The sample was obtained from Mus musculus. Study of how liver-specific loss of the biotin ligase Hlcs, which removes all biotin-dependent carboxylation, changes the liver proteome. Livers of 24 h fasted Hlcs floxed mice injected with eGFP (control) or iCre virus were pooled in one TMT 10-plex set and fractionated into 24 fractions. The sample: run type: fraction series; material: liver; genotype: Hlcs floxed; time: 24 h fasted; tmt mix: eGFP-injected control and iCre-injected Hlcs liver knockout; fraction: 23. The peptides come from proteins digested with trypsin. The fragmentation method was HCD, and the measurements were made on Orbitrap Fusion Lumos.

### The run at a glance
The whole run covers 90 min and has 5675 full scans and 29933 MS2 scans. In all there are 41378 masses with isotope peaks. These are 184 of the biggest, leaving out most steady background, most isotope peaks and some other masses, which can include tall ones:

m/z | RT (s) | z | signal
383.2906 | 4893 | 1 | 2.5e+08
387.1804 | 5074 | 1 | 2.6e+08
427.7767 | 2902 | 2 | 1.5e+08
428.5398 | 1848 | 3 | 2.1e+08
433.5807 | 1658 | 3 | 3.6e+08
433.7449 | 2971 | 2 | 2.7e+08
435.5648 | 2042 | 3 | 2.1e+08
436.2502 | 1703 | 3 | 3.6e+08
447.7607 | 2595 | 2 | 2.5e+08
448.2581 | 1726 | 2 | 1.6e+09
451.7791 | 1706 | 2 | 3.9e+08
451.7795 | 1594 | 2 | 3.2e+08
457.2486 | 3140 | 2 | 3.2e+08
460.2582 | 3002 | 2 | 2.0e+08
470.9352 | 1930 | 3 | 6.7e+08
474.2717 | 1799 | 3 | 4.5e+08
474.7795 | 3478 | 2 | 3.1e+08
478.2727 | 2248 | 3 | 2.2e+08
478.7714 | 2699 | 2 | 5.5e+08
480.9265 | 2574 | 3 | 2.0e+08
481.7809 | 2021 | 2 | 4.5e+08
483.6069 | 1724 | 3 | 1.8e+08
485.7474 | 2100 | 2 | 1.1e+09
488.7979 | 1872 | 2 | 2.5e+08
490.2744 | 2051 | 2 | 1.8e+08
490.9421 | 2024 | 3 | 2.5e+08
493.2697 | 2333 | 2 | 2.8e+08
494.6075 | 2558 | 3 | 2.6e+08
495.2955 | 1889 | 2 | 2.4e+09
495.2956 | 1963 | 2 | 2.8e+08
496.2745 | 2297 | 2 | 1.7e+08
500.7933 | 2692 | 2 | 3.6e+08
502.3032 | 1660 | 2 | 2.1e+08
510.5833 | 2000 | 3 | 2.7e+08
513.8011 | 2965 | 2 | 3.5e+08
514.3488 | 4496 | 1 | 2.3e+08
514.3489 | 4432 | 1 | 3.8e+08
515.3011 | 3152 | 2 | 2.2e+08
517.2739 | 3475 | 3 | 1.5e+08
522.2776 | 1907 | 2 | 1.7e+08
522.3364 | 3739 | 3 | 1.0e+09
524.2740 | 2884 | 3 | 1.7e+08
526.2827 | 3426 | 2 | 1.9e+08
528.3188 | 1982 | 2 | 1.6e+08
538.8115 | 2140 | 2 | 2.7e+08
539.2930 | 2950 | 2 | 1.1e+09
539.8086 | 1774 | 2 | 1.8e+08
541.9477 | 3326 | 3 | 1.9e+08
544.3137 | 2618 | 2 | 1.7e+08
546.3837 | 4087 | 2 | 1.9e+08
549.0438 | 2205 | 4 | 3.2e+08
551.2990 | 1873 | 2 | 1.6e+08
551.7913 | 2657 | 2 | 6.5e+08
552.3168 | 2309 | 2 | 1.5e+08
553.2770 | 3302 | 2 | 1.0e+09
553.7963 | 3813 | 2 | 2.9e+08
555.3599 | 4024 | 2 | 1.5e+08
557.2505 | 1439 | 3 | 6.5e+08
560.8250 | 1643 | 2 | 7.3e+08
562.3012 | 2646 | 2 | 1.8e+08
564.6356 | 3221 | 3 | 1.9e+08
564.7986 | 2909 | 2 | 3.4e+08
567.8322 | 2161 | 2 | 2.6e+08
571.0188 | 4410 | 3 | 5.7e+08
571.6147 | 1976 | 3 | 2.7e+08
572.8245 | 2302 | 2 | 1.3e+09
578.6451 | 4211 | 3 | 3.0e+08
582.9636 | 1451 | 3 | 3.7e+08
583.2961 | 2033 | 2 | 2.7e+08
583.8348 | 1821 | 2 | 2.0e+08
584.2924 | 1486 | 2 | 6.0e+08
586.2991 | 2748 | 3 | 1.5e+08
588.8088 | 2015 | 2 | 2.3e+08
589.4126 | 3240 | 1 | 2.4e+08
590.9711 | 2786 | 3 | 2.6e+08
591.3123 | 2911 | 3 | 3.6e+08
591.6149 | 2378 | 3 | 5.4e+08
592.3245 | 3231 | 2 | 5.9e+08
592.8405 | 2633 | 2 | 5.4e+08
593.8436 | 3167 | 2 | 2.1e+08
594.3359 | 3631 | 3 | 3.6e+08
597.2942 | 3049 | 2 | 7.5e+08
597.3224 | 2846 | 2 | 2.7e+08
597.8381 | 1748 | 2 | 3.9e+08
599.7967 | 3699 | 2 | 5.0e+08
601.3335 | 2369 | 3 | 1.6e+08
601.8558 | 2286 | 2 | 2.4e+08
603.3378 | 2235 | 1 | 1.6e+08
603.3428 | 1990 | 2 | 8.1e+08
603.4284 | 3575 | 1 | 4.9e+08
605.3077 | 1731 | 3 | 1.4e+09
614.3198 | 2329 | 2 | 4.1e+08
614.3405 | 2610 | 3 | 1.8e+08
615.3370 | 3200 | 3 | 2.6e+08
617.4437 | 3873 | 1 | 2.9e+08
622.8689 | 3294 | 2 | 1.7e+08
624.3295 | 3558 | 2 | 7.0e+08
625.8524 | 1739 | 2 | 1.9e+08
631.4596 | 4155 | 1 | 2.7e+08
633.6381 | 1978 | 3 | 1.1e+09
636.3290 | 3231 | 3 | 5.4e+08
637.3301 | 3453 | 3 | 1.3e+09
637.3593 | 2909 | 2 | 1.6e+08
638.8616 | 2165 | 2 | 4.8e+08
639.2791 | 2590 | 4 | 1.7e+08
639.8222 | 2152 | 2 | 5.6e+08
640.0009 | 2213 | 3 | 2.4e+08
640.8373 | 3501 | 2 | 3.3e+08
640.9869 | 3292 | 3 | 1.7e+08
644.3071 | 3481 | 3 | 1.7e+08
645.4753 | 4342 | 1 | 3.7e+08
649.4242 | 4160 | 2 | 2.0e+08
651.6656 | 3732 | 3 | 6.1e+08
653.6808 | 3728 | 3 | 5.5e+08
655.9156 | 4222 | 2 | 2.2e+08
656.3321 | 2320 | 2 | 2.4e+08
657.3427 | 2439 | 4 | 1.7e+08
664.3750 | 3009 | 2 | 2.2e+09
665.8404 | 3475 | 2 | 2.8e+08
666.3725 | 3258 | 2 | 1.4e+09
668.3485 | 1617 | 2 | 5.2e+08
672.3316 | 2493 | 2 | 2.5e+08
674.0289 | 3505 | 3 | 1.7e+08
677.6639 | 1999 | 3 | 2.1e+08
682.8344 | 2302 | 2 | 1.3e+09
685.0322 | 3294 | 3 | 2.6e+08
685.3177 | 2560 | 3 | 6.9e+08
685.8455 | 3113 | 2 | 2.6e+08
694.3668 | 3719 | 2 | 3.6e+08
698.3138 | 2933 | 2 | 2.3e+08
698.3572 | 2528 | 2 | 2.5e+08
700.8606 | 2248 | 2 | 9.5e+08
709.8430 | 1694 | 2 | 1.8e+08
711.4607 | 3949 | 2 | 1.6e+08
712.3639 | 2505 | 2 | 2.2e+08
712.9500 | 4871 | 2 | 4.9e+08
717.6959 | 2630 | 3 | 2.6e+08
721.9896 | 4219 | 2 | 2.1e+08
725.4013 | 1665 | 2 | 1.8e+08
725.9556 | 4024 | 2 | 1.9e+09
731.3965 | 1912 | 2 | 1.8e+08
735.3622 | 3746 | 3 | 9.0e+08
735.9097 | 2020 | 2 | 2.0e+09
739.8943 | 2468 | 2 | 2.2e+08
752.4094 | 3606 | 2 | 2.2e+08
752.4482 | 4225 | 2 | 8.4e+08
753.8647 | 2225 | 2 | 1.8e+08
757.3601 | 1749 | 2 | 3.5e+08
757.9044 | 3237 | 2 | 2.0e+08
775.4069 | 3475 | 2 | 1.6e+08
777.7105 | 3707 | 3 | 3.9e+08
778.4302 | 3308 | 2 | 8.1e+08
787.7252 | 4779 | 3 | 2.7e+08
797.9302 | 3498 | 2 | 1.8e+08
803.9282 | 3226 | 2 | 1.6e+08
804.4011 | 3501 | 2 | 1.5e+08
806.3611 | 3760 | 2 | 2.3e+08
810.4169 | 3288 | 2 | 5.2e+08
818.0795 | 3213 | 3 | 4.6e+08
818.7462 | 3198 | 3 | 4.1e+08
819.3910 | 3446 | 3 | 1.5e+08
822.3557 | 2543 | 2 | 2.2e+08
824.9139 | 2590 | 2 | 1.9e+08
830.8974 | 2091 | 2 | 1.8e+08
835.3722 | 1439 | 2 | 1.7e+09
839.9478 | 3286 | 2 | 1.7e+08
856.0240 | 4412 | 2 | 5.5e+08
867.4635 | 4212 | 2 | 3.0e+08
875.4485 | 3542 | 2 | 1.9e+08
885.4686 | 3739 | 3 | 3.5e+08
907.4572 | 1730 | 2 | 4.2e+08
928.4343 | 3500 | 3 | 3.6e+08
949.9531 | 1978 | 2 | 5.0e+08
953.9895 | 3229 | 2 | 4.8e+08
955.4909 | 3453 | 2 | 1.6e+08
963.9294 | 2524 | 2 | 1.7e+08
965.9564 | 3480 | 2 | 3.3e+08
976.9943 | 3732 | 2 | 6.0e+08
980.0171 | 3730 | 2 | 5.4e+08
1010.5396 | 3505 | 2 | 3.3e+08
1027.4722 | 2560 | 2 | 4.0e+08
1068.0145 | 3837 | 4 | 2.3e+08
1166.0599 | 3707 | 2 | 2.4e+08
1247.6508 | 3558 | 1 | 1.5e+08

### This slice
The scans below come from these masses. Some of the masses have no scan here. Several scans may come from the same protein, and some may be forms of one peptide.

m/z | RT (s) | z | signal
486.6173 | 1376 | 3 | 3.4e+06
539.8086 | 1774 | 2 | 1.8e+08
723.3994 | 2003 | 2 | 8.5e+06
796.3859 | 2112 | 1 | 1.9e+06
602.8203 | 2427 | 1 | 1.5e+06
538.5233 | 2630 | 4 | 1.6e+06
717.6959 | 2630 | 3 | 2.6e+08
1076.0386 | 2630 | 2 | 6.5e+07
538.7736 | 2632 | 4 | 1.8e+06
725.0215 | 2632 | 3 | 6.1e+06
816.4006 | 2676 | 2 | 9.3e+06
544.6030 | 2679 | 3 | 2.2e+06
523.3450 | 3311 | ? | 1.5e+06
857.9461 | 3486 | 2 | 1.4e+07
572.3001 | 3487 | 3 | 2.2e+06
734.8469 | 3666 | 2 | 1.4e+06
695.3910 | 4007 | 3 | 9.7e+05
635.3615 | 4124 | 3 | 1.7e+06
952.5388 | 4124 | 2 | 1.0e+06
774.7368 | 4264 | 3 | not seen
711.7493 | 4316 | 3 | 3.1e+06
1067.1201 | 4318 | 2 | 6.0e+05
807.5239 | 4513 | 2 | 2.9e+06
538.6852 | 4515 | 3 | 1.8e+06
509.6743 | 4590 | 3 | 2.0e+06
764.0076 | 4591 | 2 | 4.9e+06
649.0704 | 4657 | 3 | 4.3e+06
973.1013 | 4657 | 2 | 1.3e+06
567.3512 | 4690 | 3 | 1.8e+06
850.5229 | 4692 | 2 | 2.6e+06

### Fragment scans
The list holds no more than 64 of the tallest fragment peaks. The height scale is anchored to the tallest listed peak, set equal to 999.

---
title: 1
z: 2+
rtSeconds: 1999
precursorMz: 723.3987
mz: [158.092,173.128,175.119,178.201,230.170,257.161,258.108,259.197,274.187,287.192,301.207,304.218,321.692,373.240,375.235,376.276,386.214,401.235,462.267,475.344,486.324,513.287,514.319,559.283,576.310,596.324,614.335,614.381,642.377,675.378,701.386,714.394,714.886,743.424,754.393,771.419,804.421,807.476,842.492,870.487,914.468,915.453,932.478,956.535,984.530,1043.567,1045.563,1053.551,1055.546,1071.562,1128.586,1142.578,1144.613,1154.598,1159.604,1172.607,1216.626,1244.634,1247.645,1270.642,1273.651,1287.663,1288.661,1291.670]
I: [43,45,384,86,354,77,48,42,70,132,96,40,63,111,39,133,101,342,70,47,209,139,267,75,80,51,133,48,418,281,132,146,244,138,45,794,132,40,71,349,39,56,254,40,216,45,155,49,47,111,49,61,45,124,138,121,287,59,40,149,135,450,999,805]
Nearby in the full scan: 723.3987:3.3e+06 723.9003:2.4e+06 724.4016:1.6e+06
Putative peptide: [TMT6plex]-GNIQEVNSTVR, probability 0.99
Annotated peaks: y1-NH3 (158.092), y1 (175.119), intact tag (230.170), y2-NH3 (257.161), internal-QE (258.108), a1 (259.197), y2 (274.187), b1 (287.192), a2 (373.240), y3 (375.235), b2 (401.235), y4 (462.267), a3 (486.324), b3 (514.319), y5-NH3 (559.283), y5 (576.310), a4 (614.381), b4 (642.377), y6 (675.378), precursor-H2O²⁺ (714.394), precursor-NH3²⁺ (714.886), a5 (743.424), b5-NH3 (754.393), b5 (771.419), y7 (804.421), a6 (842.492), b6 (870.487), y8-H2O (914.468), y8-NH3 (915.453), y8 (932.478), a7 (956.535), b7 (984.530), a8 (1043.567), y9 (1045.563), b8-H2O (1053.551), b8 (1071.562), y10-NH3 (1142.578), a9 (1144.613), b9-H2O (1154.598), y10 (1159.604), b9 (1172.607)

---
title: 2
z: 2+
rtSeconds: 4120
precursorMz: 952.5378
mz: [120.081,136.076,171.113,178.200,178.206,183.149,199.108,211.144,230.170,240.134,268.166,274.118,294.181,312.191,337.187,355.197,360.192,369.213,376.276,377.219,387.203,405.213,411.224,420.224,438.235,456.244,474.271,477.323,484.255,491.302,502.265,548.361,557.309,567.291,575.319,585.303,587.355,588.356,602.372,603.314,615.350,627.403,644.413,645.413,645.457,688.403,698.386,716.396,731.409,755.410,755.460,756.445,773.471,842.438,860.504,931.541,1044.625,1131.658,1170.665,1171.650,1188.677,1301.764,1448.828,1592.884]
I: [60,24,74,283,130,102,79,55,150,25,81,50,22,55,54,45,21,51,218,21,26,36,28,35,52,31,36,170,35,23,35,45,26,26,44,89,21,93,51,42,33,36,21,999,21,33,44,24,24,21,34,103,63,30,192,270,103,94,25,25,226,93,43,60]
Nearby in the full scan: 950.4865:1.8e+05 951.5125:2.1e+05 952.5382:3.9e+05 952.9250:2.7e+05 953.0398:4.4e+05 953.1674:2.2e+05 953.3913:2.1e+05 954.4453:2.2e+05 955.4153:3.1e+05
Putative peptide: TPIGSFLGSLASQPATK[TMT6plex], probability 0.99
Annotated peaks: imm(F) (120.081), a2 (171.113), internal-PI-CO (183.149), b2 (199.108), internal-PI (211.144), intact tag (230.170), internal-PIG (268.166), b3-H2O (294.181), b3 (312.191), internal-PIGS (355.197), b4 (369.213), y1 (376.276), internal-IGSF (405.213), b5-H2O (438.235), b5 (456.244), y2 (477.323), internal-PIGSF (502.265), y3 (548.361), a6 (575.319), b6-H2O (585.303), b6 (603.314), internal-PIGSFL (615.350), y4-H2O (627.403), y4 (645.413), a7 (688.403), b7-H2O (698.386), b7 (716.396), b8-H2O (755.410), y5-H2O (755.460), y5-NH3 (756.445), y5 (773.471), b9-H2O (842.438), y6 (860.504), y7 (931.541), y8 (1044.625), y9 (1131.658), y10-H2O (1170.665), y10-NH3 (1171.650), y10 (1188.677), y11 (1301.764), y12 (1448.828), y14 (1592.884)

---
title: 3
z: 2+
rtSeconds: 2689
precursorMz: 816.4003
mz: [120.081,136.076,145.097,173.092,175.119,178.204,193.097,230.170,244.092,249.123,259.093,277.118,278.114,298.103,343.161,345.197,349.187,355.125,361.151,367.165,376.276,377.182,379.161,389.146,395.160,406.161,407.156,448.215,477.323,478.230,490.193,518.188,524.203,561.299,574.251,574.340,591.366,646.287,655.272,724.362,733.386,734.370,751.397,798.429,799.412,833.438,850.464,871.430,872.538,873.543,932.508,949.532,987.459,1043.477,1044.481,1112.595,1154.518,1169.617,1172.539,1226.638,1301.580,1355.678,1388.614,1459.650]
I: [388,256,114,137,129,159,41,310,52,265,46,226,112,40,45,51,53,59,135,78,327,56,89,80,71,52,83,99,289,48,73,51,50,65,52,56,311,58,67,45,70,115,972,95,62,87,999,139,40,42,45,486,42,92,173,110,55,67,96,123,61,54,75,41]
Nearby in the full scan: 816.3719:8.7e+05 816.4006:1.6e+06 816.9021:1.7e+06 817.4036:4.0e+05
Putative peptide: FEEGGYVVC[Carbamidomethyl]NTK[TMT6plex], probability 0.99
Annotated peaks: imm(F) (120.081), imm(Y) (136.076), intact tag (230.170), internal-EGG (244.092), a2 (249.123), internal-EE (259.093), b2 (277.118), internal-GGY (278.114), y1 (376.276), internal-GGYV (377.182), b3 (406.161), internal-EGGY (407.156), y2 (477.323), y3-NH3 (574.340), y3 (591.366), y4-H2O (733.386), y4-NH3 (734.370), y4 (751.397), y5-NH3 (833.438), y5 (850.464), y6-NH3 (932.508), y6 (949.532), y7 (1112.595), y8 (1169.617), y9 (1226.638), y10 (1355.678)

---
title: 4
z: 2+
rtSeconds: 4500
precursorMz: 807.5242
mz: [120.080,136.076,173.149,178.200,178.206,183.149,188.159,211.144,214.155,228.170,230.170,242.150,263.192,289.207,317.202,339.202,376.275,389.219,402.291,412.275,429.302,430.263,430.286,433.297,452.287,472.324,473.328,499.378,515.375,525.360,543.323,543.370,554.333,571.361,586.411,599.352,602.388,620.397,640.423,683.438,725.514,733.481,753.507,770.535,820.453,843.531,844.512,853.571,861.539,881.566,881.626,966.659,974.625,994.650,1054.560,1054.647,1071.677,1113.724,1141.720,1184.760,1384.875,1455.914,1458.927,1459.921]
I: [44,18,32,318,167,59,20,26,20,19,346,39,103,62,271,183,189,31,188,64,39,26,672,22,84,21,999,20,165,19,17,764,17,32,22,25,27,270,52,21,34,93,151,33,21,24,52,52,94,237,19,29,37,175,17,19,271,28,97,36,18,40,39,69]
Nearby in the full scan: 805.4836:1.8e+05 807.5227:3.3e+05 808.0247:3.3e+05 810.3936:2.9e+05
Putative peptide: [TMT6plex]-SLLPIQLFPK[TMT6plex], probability 0.99
Annotated peaks: imm(F) (120.080), internal-LP-CO (183.149), internal-LP (211.144), internal-IQ-CO (214.155), intact tag (230.170), internal-IQ (242.150), a1 (289.207), b1 (317.202), internal-PIQ (339.202), y1 (376.275), internal-QLF (389.219), a2 (402.291), b2-H2O (412.275), b2 (430.286), internal-LPIQ (452.287), y2 (473.328), a3 (515.375), b3-H2O (525.360), b3 (543.370), internal-PIQLF (599.352), y3-H2O (602.388), y3 (620.397), b4 (640.423), a5 (725.514), y4 (733.481), b5 (753.507), y5-NH3 (844.512), a6 (853.571), y5 (861.539), b6 (881.566), a7 (966.659), y6 (974.625), b7 (994.650), y7-NH3 (1054.647), y7 (1071.677), a8 (1113.724), b8 (1141.720), y8 (1184.760)

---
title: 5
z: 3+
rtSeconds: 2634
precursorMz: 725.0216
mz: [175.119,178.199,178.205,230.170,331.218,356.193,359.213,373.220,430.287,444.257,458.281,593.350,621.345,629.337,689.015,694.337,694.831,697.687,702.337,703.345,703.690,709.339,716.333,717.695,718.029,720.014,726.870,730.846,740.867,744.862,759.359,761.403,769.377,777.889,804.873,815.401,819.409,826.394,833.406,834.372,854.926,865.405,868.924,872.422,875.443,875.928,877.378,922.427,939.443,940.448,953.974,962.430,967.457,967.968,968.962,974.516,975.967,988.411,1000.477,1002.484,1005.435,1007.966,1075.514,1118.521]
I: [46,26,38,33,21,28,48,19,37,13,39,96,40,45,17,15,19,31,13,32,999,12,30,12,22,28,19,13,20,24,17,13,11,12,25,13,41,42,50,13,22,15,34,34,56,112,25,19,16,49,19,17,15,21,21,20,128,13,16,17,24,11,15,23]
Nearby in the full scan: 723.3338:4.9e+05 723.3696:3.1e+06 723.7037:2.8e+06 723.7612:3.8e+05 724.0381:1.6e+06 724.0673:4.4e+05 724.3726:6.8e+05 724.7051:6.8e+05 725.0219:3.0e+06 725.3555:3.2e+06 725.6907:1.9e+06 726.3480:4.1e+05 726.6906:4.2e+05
Putative peptide: unidentified

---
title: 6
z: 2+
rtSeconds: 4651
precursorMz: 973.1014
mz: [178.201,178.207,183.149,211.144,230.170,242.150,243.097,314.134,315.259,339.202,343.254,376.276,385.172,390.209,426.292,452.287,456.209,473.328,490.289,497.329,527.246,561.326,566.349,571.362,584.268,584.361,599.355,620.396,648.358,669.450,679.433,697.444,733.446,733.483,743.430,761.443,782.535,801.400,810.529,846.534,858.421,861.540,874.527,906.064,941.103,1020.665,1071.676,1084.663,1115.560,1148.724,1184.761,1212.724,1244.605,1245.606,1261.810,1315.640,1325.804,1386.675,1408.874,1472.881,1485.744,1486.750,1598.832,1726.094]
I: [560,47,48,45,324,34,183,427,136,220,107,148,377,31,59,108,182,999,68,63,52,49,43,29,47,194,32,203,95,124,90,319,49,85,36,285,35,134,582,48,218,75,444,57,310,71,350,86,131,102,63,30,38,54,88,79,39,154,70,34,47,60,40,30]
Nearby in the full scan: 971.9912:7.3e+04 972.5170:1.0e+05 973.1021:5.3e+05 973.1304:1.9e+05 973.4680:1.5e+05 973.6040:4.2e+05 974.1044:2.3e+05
Against scan 4, the neutral mass is about 331.15 Da heavier. The peaks in common include scan 4's y1, y2, y3, y4, y5, y7 and y8. Shifted by that mass: that scan's b1 to 648.358 (b4 here), b2 to 761.443 (b5 here), b3 to 874.527 (b6 here), b5 to 1084.663 (b8 here), b6 to 1212.724 (b9 here).
Putative peptide: [TMT6plex]-LM[Oxidation]ASLLPIQLFPK[TMT6plex], probability 0.99
Annotated peaks: intact tag (230.170), a1 (315.259), internal-PIQ (339.202), b1 (343.254), y1 (376.276), b2-CH4SO (426.292), internal-LPIQ (452.287), y2 (473.328), b2 (490.289), b3-CH4SO (497.329), b3 (561.326), b4-CH4SO (584.361), internal-PIQLF (599.355), y3 (620.396), b4 (648.358), b5-CH4SO (697.444), a5 (733.446), y4 (733.483), b5-H2O (743.430), b5 (761.443), b6-CH4SO (810.529), a6 (846.534), y5 (861.540), b6 (874.527), precursor-CH4SO²⁺ (941.103), b8-CH4SO (1020.665), y7 (1071.676), b8 (1084.663), b9-CH4SO (1148.724), y8 (1184.761), b9 (1212.724), b10-CH4SO (1261.810), b10 (1325.804), b11-CH4SO (1408.874), b11 (1472.881)

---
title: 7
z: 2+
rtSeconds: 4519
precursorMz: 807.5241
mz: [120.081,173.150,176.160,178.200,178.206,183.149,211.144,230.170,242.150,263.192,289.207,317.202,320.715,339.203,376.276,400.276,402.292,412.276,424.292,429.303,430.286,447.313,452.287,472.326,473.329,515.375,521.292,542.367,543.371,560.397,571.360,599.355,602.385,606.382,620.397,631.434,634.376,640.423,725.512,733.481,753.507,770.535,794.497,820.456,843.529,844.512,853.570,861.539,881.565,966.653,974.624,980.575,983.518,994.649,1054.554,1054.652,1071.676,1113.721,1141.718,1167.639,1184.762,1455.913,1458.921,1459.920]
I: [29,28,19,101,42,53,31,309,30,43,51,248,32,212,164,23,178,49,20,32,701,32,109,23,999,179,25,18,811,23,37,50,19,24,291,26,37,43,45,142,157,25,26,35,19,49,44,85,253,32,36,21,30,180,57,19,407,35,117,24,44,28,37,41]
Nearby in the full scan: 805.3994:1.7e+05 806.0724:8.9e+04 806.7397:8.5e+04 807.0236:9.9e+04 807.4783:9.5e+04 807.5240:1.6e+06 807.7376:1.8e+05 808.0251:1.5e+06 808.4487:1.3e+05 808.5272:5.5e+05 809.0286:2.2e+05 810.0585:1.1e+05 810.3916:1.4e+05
The same precursor as scan 4 and at about the same time. Shared peaks include scan 4's y1, y2, y3, y4, y5, y6, y7 and y8.
Putative peptide: [TMT6plex]-SLLPIQLFPK[TMT6plex], probability 0.99
Annotated peaks: imm(F) (120.081), internal-LP-CO (183.149), internal-LP (211.144), intact tag (230.170), internal-IQ (242.150), a1 (289.207), b1 (317.202), internal-PIQ (339.203), y1 (376.276), a2 (402.292), b2-H2O (412.276), b2 (430.286), internal-LPIQ (452.287), y2 (473.329), a3 (515.375), b3 (543.371), internal-PIQLF (599.355), y3-H2O (602.385), y3 (620.397), b4 (640.423), a5 (725.512), y4 (733.481), b5 (753.507), y5-NH3 (844.512), a6 (853.570), y5 (861.539), b6 (881.565), a7 (966.653), y6 (974.624), b7 (994.649), y7-NH3 (1054.652), y7 (1071.676), a8 (1113.721), b8 (1141.718), y8 (1184.762)

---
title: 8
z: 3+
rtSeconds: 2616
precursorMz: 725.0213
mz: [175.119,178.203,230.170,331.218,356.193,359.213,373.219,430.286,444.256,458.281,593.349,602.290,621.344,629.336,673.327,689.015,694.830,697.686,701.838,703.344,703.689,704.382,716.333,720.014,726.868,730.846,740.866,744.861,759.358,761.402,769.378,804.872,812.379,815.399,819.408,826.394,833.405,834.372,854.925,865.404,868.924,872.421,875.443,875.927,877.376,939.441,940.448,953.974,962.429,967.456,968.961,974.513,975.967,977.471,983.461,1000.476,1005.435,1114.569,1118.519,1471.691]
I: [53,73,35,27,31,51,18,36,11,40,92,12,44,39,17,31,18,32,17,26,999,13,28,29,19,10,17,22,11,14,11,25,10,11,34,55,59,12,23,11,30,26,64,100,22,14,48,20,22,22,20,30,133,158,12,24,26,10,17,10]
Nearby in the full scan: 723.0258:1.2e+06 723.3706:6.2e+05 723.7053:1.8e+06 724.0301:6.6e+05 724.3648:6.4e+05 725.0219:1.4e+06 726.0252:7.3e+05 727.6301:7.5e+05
Putative peptide: unassigned

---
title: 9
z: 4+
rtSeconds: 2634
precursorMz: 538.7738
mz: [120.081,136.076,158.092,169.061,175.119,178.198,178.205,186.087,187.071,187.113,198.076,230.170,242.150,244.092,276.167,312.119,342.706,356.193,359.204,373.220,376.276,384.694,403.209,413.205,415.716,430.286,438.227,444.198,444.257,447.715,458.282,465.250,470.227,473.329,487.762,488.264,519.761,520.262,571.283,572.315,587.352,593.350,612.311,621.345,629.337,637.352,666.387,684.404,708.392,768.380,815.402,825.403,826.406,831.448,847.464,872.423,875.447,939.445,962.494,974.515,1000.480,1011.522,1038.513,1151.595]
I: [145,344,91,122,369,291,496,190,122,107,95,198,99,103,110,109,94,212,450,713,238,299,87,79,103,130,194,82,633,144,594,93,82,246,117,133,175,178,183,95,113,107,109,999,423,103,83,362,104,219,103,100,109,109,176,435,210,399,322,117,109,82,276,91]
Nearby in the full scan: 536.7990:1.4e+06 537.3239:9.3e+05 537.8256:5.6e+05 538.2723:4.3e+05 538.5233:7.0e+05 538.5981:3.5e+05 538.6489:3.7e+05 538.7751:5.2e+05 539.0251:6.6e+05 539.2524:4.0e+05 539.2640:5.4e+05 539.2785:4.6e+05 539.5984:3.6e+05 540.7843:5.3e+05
Putative peptide: [TMT6plex]-EVYM[Oxidation]GNVIQGGEGQAPTR selected as M+1, probability 0.99
Annotated peaks: imm(Y) (136.076), y1-NH3 (158.092), internal-GE-H2O (169.061), y1 (175.119), internal-QG (186.087), internal-GE (187.071), y3²⁺ (187.113), intact tag (230.170), internal-IQ (242.150), internal-GGE (244.092), y2 (276.167), y3-NH3 (356.193), y3 (373.220), a2 (430.286), y4 (444.257), b2 (458.282), y5 (572.315), a3 (593.350), y6-NH3 (612.311), b3 (621.345), y6 (629.337), b4 (768.380), y8 (815.402), b5 (825.403), b5 isotope (826.406), y9 (872.423), b6-CH4SO (875.447), b6 (939.445), b7-CH4SO (974.515), y10 (1000.480), b7 (1038.513), b8 (1151.595)

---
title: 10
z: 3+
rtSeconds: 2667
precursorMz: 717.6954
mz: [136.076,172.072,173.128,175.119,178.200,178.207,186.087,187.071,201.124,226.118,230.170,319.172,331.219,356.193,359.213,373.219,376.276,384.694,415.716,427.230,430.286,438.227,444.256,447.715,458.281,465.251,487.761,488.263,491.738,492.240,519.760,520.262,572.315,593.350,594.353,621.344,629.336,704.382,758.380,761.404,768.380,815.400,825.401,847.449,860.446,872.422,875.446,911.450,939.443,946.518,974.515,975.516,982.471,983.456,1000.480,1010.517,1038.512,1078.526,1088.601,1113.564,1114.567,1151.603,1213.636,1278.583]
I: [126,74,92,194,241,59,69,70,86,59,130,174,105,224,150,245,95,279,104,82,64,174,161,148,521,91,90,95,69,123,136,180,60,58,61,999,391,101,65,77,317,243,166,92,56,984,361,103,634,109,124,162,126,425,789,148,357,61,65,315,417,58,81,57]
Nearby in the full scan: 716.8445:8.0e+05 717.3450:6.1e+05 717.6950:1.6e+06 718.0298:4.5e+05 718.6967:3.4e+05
Putative peptide: [TMT6plex]-EVYM[Oxidation]GNVIQGGEGQAPTR, probability 0.99
Annotated peaks: imm(Y) (136.076), internal-GN (172.072), y1 (175.119), internal-QG (186.087), internal-GE (187.071), intact tag (230.170), a1 (331.219), y3-NH3 (356.193), b1 (359.213), y3 (373.219), y4-NH3 (427.230), a2 (430.286), y4 (444.256), b2 (458.281), y10-H2O²⁺ (491.738), y5 (572.315), a3 (593.350), b3 (621.344), y6 (629.336), b4-CH4SO (704.382), y7 (758.380), b5-CH4SO (761.404), b4 (768.380), y8 (815.400), b5 (825.401), y9 (872.422), b6-CH4SO (875.446), a6 (911.450), b6 (939.443), b7-CH4SO (974.515), y10-H2O (982.471), y10-NH3 (983.456), y10 (1000.480), a7 (1010.517), b7 (1038.512), y11 (1113.564), y11 isotope (1114.567), b8 (1151.603)

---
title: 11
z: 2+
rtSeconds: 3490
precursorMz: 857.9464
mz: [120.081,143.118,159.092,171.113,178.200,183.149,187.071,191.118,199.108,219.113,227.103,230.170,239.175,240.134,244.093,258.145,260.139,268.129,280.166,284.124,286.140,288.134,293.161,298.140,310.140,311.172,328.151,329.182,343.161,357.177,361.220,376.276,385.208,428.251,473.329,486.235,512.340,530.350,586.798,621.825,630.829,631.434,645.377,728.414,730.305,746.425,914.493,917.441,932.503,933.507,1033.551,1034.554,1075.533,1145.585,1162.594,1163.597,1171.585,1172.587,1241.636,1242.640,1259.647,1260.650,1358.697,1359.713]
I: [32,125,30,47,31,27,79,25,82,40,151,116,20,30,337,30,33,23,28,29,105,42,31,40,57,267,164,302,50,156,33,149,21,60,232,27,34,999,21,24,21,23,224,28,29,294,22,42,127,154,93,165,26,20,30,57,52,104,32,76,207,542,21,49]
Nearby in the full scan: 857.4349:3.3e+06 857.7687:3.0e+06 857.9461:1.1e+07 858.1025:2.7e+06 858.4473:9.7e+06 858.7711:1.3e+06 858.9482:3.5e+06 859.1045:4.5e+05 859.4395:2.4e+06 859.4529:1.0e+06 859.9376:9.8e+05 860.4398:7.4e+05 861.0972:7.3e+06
Putative peptide: ADGIVPETWTDGPK[TMT6plex], probability 0.99
Annotated peaks: internal-GI-CO (143.118), imm(W) (159.092), internal-GI (171.113), b2 (187.071), internal-PE-CO (199.108), internal-PE (227.103), intact tag (230.170), b3 (244.093), internal-TW-CO (260.139), internal-DGI (286.140), internal-TW (288.134), internal-PET-H2O (310.140), internal-PET (328.151), a4 (329.182), b4 (357.177), y1 (376.276), internal-DGIV (385.208), y2 (473.329), y3-H2O (512.340), y3 (530.350), y4 (645.377), y5-H2O (728.414), internal-PETWTD (730.305), y5 (746.425), y6-H2O (914.493), y6 (932.503), y7 (1033.551), y8 (1162.594), y9-H2O (1241.636), y9 (1259.647)

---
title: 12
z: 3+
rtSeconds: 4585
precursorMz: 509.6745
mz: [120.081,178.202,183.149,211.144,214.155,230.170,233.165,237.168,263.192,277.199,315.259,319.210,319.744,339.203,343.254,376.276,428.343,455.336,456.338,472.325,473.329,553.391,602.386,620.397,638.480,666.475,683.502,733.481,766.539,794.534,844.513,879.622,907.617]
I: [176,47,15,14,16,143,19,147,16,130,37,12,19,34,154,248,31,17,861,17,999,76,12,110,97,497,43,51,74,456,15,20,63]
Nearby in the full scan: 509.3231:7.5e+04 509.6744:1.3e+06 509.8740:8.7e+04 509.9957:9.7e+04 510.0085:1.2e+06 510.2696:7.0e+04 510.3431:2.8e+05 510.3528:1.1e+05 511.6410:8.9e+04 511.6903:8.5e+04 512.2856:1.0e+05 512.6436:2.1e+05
Against scan 7, the neutral mass is about 87.03 Da lighter. The peaks in common include that scan's y1, y2, y3 and y4. Moved by the same mass: scan 7's b2 to 343.254 (b1 here), b3 to 456.338 (b2 here), b4 to 553.391 (b3 here), b5 to 666.475 (b4 here), b6 to 794.534 (b5 here).
Putative peptide: [TMT6plex]-LLPIQLFPK[TMT6plex], probability 0.99
Annotated peaks: imm(F) (120.081), internal-LP-CO (183.149), internal-LP (211.144), intact tag (230.170), y2²⁺ (237.168), a1 (315.259), internal-PIQ (339.203), b1 (343.254), y1 (376.276), a2 (428.343), b2 (456.338), y2 (473.329), b3 (553.391), y3-H2O (602.386), y3 (620.397), a4 (638.480), b4 (666.475), y4 (733.481), a5 (766.539), b5 (794.534), y5-NH3 (844.513), a6 (879.622), b6 (907.617)

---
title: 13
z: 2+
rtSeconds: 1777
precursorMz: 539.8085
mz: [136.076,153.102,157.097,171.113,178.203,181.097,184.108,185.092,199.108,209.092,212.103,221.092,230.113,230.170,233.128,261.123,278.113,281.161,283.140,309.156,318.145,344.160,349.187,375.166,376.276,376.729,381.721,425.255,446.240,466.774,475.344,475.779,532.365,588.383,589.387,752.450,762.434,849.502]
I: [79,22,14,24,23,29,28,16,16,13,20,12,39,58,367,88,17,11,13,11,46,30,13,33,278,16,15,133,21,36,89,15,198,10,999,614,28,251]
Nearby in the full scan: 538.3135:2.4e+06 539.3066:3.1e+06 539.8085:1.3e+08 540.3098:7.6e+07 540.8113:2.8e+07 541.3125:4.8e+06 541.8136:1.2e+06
Putative peptide: GATPYGGVK[TMT6plex], probability 0.99
Annotated peaks: imm(Y) (136.076), internal-GV (157.097), internal-TP-CO (171.113), internal-TP-H2O (181.097), internal-TP (199.108), b3-H2O (212.103), internal-YG (221.092), b3 (230.113), intact tag (230.170), internal-PY-CO (233.128), internal-PY (261.123), internal-YGG (278.113), b4-H2O (309.156), internal-PYG (318.145), internal-PYGG (375.166), y1 (376.276), y5²⁺ (376.729), y6²⁺ (425.255), y7-H2O²⁺ (466.774), y2 (475.344), y7²⁺ (475.779), y3 (532.365), y4 (589.387), y5 (752.450), y6 (849.502)

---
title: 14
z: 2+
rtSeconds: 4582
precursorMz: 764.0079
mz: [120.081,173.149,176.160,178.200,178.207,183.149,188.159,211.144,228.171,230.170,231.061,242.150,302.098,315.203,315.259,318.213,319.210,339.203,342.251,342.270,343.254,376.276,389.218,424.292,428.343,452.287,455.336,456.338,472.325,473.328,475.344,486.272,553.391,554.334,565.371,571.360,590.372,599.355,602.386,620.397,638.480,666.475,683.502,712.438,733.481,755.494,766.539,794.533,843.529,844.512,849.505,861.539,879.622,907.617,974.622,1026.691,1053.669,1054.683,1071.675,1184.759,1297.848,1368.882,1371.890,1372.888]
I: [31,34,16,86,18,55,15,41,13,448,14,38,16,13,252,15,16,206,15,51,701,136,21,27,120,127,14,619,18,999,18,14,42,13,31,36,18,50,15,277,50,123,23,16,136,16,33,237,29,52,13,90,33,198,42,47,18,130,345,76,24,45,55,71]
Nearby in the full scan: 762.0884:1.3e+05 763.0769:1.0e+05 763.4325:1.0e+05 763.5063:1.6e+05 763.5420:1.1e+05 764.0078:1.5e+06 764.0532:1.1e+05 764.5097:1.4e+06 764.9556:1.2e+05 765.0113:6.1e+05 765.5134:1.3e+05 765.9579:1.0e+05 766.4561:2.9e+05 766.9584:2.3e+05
The same neutral mass as scan 12, in a different charge state and at about the same time. Shared peaks include scan 12's b3, b4, b5, b6, y1, y2, y3 and y4.
Putative peptide: [TMT6plex]-LLPIQLFPK[TMT6plex], probability 0.99
Annotated peaks: imm(F) (120.081), internal-LP-CO (183.149), internal-LP (211.144), intact tag (230.170), internal-IQ (242.150), a1 (315.259), internal-PIQ (339.203), b1 (343.254), y1 (376.276), internal-QLF (389.218), a2 (428.343), internal-LPIQ (452.287), b2 (456.338), y2 (473.328), internal-QLFP (486.272), b3 (553.391), internal-PIQLF (599.355), y3-H2O (602.386), y3 (620.397), a4 (638.480), b4 (666.475), y4 (733.481), precursor-NH3²⁺ (755.494), a5 (766.539), b5 (794.533), y5-NH3 (844.512), y5 (861.539), a6 (879.622), b6 (907.617), y6 (974.622), a7 (1026.691), b7 (1054.683), y7 (1071.675), y8 (1184.759)

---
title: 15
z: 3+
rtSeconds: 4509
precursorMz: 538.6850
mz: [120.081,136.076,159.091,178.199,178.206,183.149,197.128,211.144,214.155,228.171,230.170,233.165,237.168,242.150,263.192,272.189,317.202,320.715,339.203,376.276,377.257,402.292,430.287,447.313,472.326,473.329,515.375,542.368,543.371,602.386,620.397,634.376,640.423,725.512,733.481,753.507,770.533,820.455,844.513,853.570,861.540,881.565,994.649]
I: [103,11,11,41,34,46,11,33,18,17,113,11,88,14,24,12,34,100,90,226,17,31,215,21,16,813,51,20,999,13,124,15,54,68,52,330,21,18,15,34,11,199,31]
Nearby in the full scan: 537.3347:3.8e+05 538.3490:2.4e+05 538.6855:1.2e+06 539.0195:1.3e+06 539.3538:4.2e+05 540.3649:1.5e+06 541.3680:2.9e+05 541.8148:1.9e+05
Same neutral mass as scan 7, at another charge and at about the same time. The peaks in common include scan 7's b5, b6, b7, y1, y2, y3, y4 and y5.
Putative peptide: [TMT6plex]-SLLPIQLFPK[TMT6plex], probability 0.99
Annotated peaks: imm(F) (120.081), internal-LP-CO (183.149), internal-LP (211.144), internal-IQ-CO (214.155), intact tag (230.170), y2²⁺ (237.168), internal-IQ (242.150), b1 (317.202), internal-PIQ (339.203), y1 (376.276), a2 (402.292), b2 (430.287), y2 (473.329), a3 (515.375), b3 (543.371), y3-H2O (602.386), y3 (620.397), b4 (640.423), a5 (725.512), y4 (733.481), b5 (753.507), y5-NH3 (844.513), a6 (853.570), y5 (861.540), b6 (881.565), b7 (994.649)

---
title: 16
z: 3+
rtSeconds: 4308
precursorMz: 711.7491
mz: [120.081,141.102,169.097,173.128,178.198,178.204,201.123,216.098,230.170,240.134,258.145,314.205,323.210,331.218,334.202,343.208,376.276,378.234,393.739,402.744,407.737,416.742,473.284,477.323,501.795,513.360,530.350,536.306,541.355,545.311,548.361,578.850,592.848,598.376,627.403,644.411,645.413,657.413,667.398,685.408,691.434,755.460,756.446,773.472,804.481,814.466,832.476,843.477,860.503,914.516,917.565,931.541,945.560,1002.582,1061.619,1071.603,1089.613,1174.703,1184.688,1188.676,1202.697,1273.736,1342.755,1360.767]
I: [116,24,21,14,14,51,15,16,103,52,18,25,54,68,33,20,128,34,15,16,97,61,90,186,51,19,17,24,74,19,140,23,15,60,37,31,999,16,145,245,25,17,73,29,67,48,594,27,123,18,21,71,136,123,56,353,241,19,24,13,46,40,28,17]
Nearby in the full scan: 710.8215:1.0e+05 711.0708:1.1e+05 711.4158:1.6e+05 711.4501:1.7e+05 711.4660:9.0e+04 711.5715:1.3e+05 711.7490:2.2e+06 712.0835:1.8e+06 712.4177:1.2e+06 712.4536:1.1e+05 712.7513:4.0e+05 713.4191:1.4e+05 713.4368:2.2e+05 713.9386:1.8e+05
Compared with scan 2, the neutral mass is about 229.16 Da heavier. Shared peaks include scan 2's y1, y2, y3, y4, y5, y6, y7 and y10. Shifted by that mass: scan 2's b3 to 541.355, b4 to 598.376, b5 to 685.408, b6 to 832.476, b7 to 945.560.
Putative peptide: [TMT6plex]-TPIGSFLGSLASQPATK[TMT6plex], probability 0.99
Annotated peaks: imm(F) (120.081), internal-PA-CO (141.102), internal-PA (169.097), internal-SL-CO (173.128), internal-SL (201.123), internal-SQ (216.098), intact tag (230.170), internal-IGS-H2O (240.134), internal-IGS (258.145), y4-H2O²⁺ (314.205), y4²⁺ (323.210), b1 (331.218), y1 (376.276), y5-H2O²⁺ (378.234), y2 (477.323), a3 (513.360), y3-H2O (530.350), b3 (541.355), y3 (548.361), b4 (598.376), y4-H2O (627.403), y4 (645.413), a5 (657.413), b5-H2O (667.398), b5 (685.408), y5-H2O (755.460), y5-NH3 (756.446), y5 (773.472), a6 (804.481), b6-H2O (814.466), b6 (832.476), y6-NH3 (843.477), y6 (860.503), y7-NH3 (914.516), a7 (917.565), y7 (931.541), b7 (945.560), b8 (1002.582), a9 (1061.619), b9-H2O (1071.603), b9 (1089.613), a10 (1174.703), b10-H2O (1184.688), y10 (1188.676), b10 (1202.697), b11 (1273.736), b12-H2O (1342.755), b12 (1360.767)

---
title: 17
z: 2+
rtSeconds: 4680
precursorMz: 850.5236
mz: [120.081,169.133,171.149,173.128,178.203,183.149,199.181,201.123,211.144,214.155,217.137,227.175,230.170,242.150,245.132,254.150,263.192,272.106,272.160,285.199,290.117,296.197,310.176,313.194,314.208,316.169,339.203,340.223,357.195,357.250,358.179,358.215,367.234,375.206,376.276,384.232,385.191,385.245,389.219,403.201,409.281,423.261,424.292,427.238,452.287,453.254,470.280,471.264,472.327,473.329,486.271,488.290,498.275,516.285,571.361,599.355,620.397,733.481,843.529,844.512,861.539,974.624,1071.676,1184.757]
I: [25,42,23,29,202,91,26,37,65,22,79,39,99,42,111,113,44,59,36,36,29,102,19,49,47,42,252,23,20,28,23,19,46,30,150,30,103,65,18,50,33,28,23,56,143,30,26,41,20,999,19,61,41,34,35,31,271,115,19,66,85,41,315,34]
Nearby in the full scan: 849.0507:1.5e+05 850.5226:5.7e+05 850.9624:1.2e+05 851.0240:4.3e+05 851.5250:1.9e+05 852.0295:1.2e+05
Relative to scan 4, this peptide measures about 86.00 Da heavier. Shared peaks include scan 4's y1, y2, y3, y4, y5, y6, y7 and y8. Moved by the same mass: that scan's b1 to 403.201 (b4 here), b2 to 516.285 (b5 here).
Putative peptide: LMASLLPIQLFPK[TMT6plex], probability 0.99
Annotated peaks: imm(F) (120.081), internal-SL-CO (173.128), internal-LP-CO (183.149), internal-LL-CO (199.181), internal-SL (201.123), internal-LP (211.144), internal-IQ-CO (214.155), a2 (217.137), internal-LL (227.175), intact tag (230.170), internal-IQ (242.150), b2 (245.132), internal-ASL-H2O (254.150), internal-MAS-H2O (272.106), internal-ASL (272.160), internal-MAS (290.117), internal-SLL-H2O (296.197), internal-SLL (314.208), b3 (316.169), internal-PIQ (339.203), internal-LFP (358.215), a4 (375.206), y1 (376.276), b4-H2O (385.191), internal-ASLL (385.245), internal-QLF (389.219), b4 (403.201), internal-LPIQ (452.287), y2 (473.329), internal-QLFP (486.271), a5 (488.290), b5-H2O (498.275), b5 (516.285), internal-PIQLF (599.355), y3 (620.397), y4 (733.481), y5-NH3 (844.512), y5 (861.539), y6 (974.624), y7 (1071.676), y8 (1184.757)

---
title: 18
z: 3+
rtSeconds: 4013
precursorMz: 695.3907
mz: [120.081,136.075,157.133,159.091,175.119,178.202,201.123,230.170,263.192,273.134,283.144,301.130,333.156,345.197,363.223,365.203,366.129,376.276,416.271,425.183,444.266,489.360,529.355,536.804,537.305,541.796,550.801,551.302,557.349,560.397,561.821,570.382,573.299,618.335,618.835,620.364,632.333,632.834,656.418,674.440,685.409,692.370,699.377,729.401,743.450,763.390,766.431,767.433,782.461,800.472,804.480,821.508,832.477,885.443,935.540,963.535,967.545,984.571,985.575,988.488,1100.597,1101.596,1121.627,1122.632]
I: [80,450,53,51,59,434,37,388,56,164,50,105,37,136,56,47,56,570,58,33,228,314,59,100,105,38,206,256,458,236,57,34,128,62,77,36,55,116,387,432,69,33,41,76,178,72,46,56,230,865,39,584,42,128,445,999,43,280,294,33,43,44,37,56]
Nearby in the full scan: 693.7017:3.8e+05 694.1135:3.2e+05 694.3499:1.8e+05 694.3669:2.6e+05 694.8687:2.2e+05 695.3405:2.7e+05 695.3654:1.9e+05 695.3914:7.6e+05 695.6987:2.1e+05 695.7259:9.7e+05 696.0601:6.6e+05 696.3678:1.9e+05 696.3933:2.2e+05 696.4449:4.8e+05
Putative peptide: [TMT6plex]-DVLVSGYHYFNALK[TMT6plex], probability 0.99
Annotated peaks: imm(F) (120.081), imm(Y) (136.075), intact tag (230.170), internal-YH-CO (273.134), internal-YH (301.130), internal-FNA (333.156), b1 (345.197), y1 (376.276), a2 (416.271), internal-YFN (425.183), b2 (444.266), y2 (489.360), a3 (529.355), b8-H2O²⁺ (541.796), b8²⁺ (550.801), b8²⁺ isotope (551.302), b3 (557.349), y3 (560.397), b9²⁺ (632.333), b4 (656.418), y4 (674.440), b5 (743.450), b6-H2O (782.461), b6 (800.472), y5-NH3 (804.480), y5 (821.508), a7 (935.540), b7 (963.535), y6-NH3 (967.545), y6 (984.571), y6 isotope (985.575), b8 (1100.597), b8 isotope (1101.596), y7 (1121.627)

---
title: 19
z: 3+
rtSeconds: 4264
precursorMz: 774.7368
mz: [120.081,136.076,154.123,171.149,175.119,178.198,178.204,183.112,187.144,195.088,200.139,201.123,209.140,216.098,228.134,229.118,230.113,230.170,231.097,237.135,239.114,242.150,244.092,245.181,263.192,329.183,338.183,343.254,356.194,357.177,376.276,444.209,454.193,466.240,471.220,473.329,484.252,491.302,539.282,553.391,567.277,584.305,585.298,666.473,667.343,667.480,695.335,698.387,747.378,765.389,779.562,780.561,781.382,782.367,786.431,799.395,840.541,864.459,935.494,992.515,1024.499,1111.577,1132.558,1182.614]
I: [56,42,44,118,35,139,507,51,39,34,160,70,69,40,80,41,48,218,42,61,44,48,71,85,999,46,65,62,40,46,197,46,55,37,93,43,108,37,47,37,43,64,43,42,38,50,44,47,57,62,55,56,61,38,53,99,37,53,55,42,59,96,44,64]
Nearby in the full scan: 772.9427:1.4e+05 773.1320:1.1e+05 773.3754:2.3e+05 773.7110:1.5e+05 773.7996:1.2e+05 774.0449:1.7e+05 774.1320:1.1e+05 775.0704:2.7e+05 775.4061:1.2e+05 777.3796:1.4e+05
Putative peptide: NLQDINTLEVAGDIQLTHVQT, probability 0.99
Annotated peaks: a2 (200.139), b2 (228.134), y2-H2O (230.113), y2-NH3 (231.097), internal-AGD (244.092), y3-H2O (329.183), b3-H2O (338.183), b3 (356.194), internal-LQD (357.177), internal-DINT (444.209), b4-NH3 (454.193), y4-H2O (466.240), b4 (471.220), y4 (484.252), b5-NH3 (567.277), b5 (584.305), y5 (585.298), y6 (698.387), b7-H2O (781.382), b7-NH3 (782.367), b7 (799.395), b9-NH3 (1024.499), y10 (1111.577), y11 (1182.614)

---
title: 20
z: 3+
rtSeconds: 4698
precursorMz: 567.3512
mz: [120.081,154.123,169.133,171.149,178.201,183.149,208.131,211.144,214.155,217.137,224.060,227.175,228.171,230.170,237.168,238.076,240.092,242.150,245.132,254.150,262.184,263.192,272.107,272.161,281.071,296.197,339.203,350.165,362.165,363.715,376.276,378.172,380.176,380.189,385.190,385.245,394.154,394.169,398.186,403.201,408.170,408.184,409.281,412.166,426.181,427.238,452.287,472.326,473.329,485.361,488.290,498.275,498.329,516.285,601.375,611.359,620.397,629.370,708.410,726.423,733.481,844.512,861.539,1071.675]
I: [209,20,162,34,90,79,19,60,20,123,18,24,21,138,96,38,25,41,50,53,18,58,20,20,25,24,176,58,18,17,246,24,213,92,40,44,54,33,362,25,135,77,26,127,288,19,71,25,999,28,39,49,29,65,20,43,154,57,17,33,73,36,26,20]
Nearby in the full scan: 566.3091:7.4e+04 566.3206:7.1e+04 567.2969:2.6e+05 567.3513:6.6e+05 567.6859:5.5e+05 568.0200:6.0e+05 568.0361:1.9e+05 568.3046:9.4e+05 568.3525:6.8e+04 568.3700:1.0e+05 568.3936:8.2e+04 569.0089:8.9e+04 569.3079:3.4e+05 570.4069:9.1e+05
Same neutral mass as scan 17, at another charge and at about the same time. Recurring here: that scan's b4, b5, y1, y2, y3, y4, y5 and y7.
Putative peptide: LMASLLPIQLFPK[TMT6plex], probability 0.99
Annotated peaks: imm(F) (120.081), internal-LP-CO (183.149), internal-LP (211.144), internal-IQ-CO (214.155), a2 (217.137), internal-LL (227.175), intact tag (230.170), y2²⁺ (237.168), internal-IQ (242.150), b2 (245.132), internal-ASL-H2O (254.150), internal-ASL (272.161), internal-PIQ (339.203), y1 (376.276), b4-H2O (385.190), internal-ASLL (385.245), b4 (403.201), internal-LPIQ (452.287), y2 (473.329), a5 (488.290), b5-H2O (498.275), b5 (516.285), a6 (601.375), b6-H2O (611.359), y3 (620.397), b6 (629.370), b7-H2O (708.410), b7 (726.423), y4 (733.481), y5-NH3 (844.512), y5 (861.539), y7 (1071.675)

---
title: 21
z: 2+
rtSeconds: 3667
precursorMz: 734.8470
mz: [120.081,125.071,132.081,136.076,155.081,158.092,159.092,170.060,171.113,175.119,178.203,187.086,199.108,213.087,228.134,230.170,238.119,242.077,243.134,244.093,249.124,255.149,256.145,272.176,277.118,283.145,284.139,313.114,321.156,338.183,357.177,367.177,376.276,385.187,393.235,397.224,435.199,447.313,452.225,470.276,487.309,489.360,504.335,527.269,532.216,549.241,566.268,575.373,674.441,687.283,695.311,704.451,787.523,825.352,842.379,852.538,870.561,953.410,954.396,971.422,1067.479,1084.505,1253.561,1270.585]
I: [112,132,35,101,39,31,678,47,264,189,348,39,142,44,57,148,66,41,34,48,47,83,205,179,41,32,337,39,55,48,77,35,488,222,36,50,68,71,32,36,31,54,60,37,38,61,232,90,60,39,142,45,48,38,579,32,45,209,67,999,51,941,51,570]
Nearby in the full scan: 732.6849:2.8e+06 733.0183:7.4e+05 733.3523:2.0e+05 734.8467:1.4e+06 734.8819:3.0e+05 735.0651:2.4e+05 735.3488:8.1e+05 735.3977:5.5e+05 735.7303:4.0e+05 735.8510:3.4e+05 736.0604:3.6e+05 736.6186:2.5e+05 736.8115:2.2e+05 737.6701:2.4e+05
Putative peptide: TPWIEFENNYR, probability 0.99
Annotated peaks: imm(F) (120.081), imm(Y) (136.076), y1-NH3 (158.092), imm(W) (159.092), a2 (171.113), y1 (175.119), b2 (199.108), internal-IE (243.134), internal-EN (244.093), internal-EF-CO (249.124), internal-PW-CO (256.145), internal-EF (277.118), internal-PW (284.139), y2-NH3 (321.156), y2 (338.183), b3-H2O (367.177), b3 (385.187), internal-PWI (397.224), y3-NH3 (435.199), y3 (452.225), y4-NH3 (549.241), y4 (566.268), y5 (695.311), y6-NH3 (825.352), y6 (842.379), y7-H2O (953.410), y7-NH3 (954.396), y7 (971.422), y8-NH3 (1067.479), y8 (1084.505), y9-NH3 (1253.561), y9 (1270.585)

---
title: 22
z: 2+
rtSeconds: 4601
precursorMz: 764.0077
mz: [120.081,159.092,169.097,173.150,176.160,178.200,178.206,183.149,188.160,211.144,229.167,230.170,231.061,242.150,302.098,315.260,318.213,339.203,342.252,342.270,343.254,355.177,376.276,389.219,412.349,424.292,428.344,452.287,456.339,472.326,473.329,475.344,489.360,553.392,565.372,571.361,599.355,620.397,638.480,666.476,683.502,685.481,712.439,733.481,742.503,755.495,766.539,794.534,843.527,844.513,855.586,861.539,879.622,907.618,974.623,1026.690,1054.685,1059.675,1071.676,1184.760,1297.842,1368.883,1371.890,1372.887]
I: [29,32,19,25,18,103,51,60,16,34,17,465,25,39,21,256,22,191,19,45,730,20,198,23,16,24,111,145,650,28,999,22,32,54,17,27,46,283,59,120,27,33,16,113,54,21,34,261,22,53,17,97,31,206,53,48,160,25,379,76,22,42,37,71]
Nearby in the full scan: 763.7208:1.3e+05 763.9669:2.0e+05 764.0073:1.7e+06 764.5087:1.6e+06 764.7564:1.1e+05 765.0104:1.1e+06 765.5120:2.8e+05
The same precursor as scan 14 and at about the same time. Recurring here: scan 14's y1, y2, y3, y4, y5, y6, y7 and y8.
Putative peptide: [TMT6plex]-LLPIQLFPK[TMT6plex], probability 0.99
Annotated peaks: imm(F) (120.081), internal-LP-CO (183.149), internal-LP (211.144), intact tag (230.170), internal-IQ (242.150), a1 (315.260), internal-PIQ (339.203), b1 (343.254), y1 (376.276), internal-QLF (389.219), a2 (428.344), internal-LPIQ (452.287), b2 (456.339), y2 (473.329), b3 (553.392), internal-PIQLF (599.355), y3 (620.397), a4 (638.480), b4 (666.476), y4 (733.481), precursor-NH3²⁺ (755.495), a5 (766.539), b5 (794.534), y5-NH3 (844.513), y5 (861.539), a6 (879.622), b6 (907.618), y6 (974.623), a7 (1026.690), b7 (1054.685), y7 (1071.676), y8 (1184.760)

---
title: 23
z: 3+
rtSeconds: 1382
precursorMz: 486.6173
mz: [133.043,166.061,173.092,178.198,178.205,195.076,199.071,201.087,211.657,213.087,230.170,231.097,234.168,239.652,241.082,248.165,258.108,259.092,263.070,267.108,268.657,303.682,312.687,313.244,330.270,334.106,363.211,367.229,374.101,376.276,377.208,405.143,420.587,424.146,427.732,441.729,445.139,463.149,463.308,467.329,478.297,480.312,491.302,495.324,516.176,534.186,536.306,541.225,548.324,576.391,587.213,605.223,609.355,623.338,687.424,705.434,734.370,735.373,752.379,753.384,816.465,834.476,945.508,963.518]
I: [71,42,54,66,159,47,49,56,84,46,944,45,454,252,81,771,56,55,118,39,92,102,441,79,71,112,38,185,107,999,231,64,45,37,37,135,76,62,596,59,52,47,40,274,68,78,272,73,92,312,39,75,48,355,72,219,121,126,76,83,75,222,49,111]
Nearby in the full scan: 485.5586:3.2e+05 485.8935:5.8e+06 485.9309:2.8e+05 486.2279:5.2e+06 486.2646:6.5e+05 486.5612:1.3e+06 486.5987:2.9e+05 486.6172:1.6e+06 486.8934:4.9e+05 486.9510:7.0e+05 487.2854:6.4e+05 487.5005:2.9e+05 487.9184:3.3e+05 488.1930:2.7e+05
Putative peptide: [TMT6plex]-KHEEELSK[TMT6plex], probability 0.65 / K[TMT6plex]HEEELSK[TMT6plex], probability 0.30
The peaks do not settle the modification site.
Annotated peaks (first sequence): intact tag (230.170), internal-EE-CO (231.097), b2-NH3²⁺ (239.652), internal-EE-H2O (241.082), b2²⁺ (248.165), internal-EE (259.092), internal-HE (267.108), b3-H2O²⁺ (303.682), b3²⁺ (312.687), a1 (330.270), y1 (376.276), b4²⁺ (377.208), b5²⁺ (441.729), y2 (463.308), a2 (467.329), b2-NH3 (478.297), b2 (495.324), y3 (576.391), y4-H2O (687.424), y4 (705.434), y5-H2O (816.465), y5 (834.476), y6-H2O (945.508), y6 (963.518)

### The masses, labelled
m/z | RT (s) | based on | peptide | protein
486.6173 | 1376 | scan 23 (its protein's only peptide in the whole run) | [TMT6plex]-KHEEELSK[TMT6plex] (site uncertain) | Hsd3b5 (rests on one peptide)
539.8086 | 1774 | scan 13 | GATPYGGVK[TMT6plex] | Acat1
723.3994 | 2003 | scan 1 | [TMT6plex]-GNIQEVNSTVR | Iigp1c
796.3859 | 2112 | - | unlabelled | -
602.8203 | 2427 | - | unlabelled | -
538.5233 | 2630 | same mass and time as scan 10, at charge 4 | [TMT6plex]-EVYM[Oxidation]GNVIQGGEGQAPTR | Acat1
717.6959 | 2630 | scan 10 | [TMT6plex]-EVYM[Oxidation]GNVIQGGEGQAPTR | Acat1
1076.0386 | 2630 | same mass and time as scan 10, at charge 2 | [TMT6plex]-EVYM[Oxidation]GNVIQGGEGQAPTR | Acat1
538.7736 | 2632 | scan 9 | [TMT6plex]-EVYM[Oxidation]GNVIQGGEGQAPTR selected as M+1 | Acat1
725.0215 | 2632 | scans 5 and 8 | unlabelled | -
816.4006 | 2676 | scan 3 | FEEGGYVVC[Carbamidomethyl]NTK[TMT6plex] | Lgals9
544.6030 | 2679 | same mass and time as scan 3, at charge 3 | FEEGGYVVC[Carbamidomethyl]NTK[TMT6plex] | Lgals9
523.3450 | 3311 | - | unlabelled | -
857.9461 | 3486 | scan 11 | ADGIVPETWTDGPK[TMT6plex] | Mrpl24
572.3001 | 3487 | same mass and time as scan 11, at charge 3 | ADGIVPETWTDGPK[TMT6plex] | Mrpl24
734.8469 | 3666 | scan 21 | TPWIEFENNYR | Sult2a8
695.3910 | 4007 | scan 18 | [TMT6plex]-DVLVSGYHYFNALK[TMT6plex] | Sult2a8
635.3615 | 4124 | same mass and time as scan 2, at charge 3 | TPIGSFLGSLASQPATK[TMT6plex] | Acat1
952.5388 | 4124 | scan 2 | TPIGSFLGSLASQPATK[TMT6plex] | Acat1
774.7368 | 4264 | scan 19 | NLQDINTLEVAGDIQLTHVQT | Lgals9
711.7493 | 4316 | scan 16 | [TMT6plex]-TPIGSFLGSLASQPATK[TMT6plex] | Acat1
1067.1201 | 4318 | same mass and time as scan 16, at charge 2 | [TMT6plex]-TPIGSFLGSLASQPATK[TMT6plex] | Acat1
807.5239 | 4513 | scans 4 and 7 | [TMT6plex]-SLLPIQLFPK[TMT6plex] | Sult2a8
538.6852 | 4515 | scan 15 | [TMT6plex]-SLLPIQLFPK[TMT6plex] | Sult2a8
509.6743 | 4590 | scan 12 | [TMT6plex]-LLPIQLFPK[TMT6plex] | Sult2a8
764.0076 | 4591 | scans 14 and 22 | [TMT6plex]-LLPIQLFPK[TMT6plex] | Sult2a8
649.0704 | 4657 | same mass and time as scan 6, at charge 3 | [TMT6plex]-LM[Oxidation]ASLLPIQLFPK[TMT6plex] | Sult2a8
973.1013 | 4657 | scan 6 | [TMT6plex]-LM[Oxidation]ASLLPIQLFPK[TMT6plex] | Sult2a8
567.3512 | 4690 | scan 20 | LMASLLPIQLFPK[TMT6plex] | Sult2a8
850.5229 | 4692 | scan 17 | LMASLLPIQLFPK[TMT6plex] | Sult2a8

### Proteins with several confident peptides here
- Scans 2, 9, 10, 13 and 16: 3 peptides of Acetyl-CoA acetyltransferase, mitochondrial (Acat1, Q8QZT1). These scans cover residues 47-63, 85-102 and 163-171 of its 424 residues.
- Scans 3 and 19: 2 peptides of Galectin-9 (Lgals9, O08573). These scans cover residues 65-76 and 333-353 of its 353 residues.
- Scans 4, 6, 7, 12, 14, 15, 17, 18, 20, 21 and 22: 5 peptides of Sulfotransferase 2A8 (Sult2a8, Q8BGL3). These scans cover residues 75-85, 95-107 and 125-138 of its 282 residues.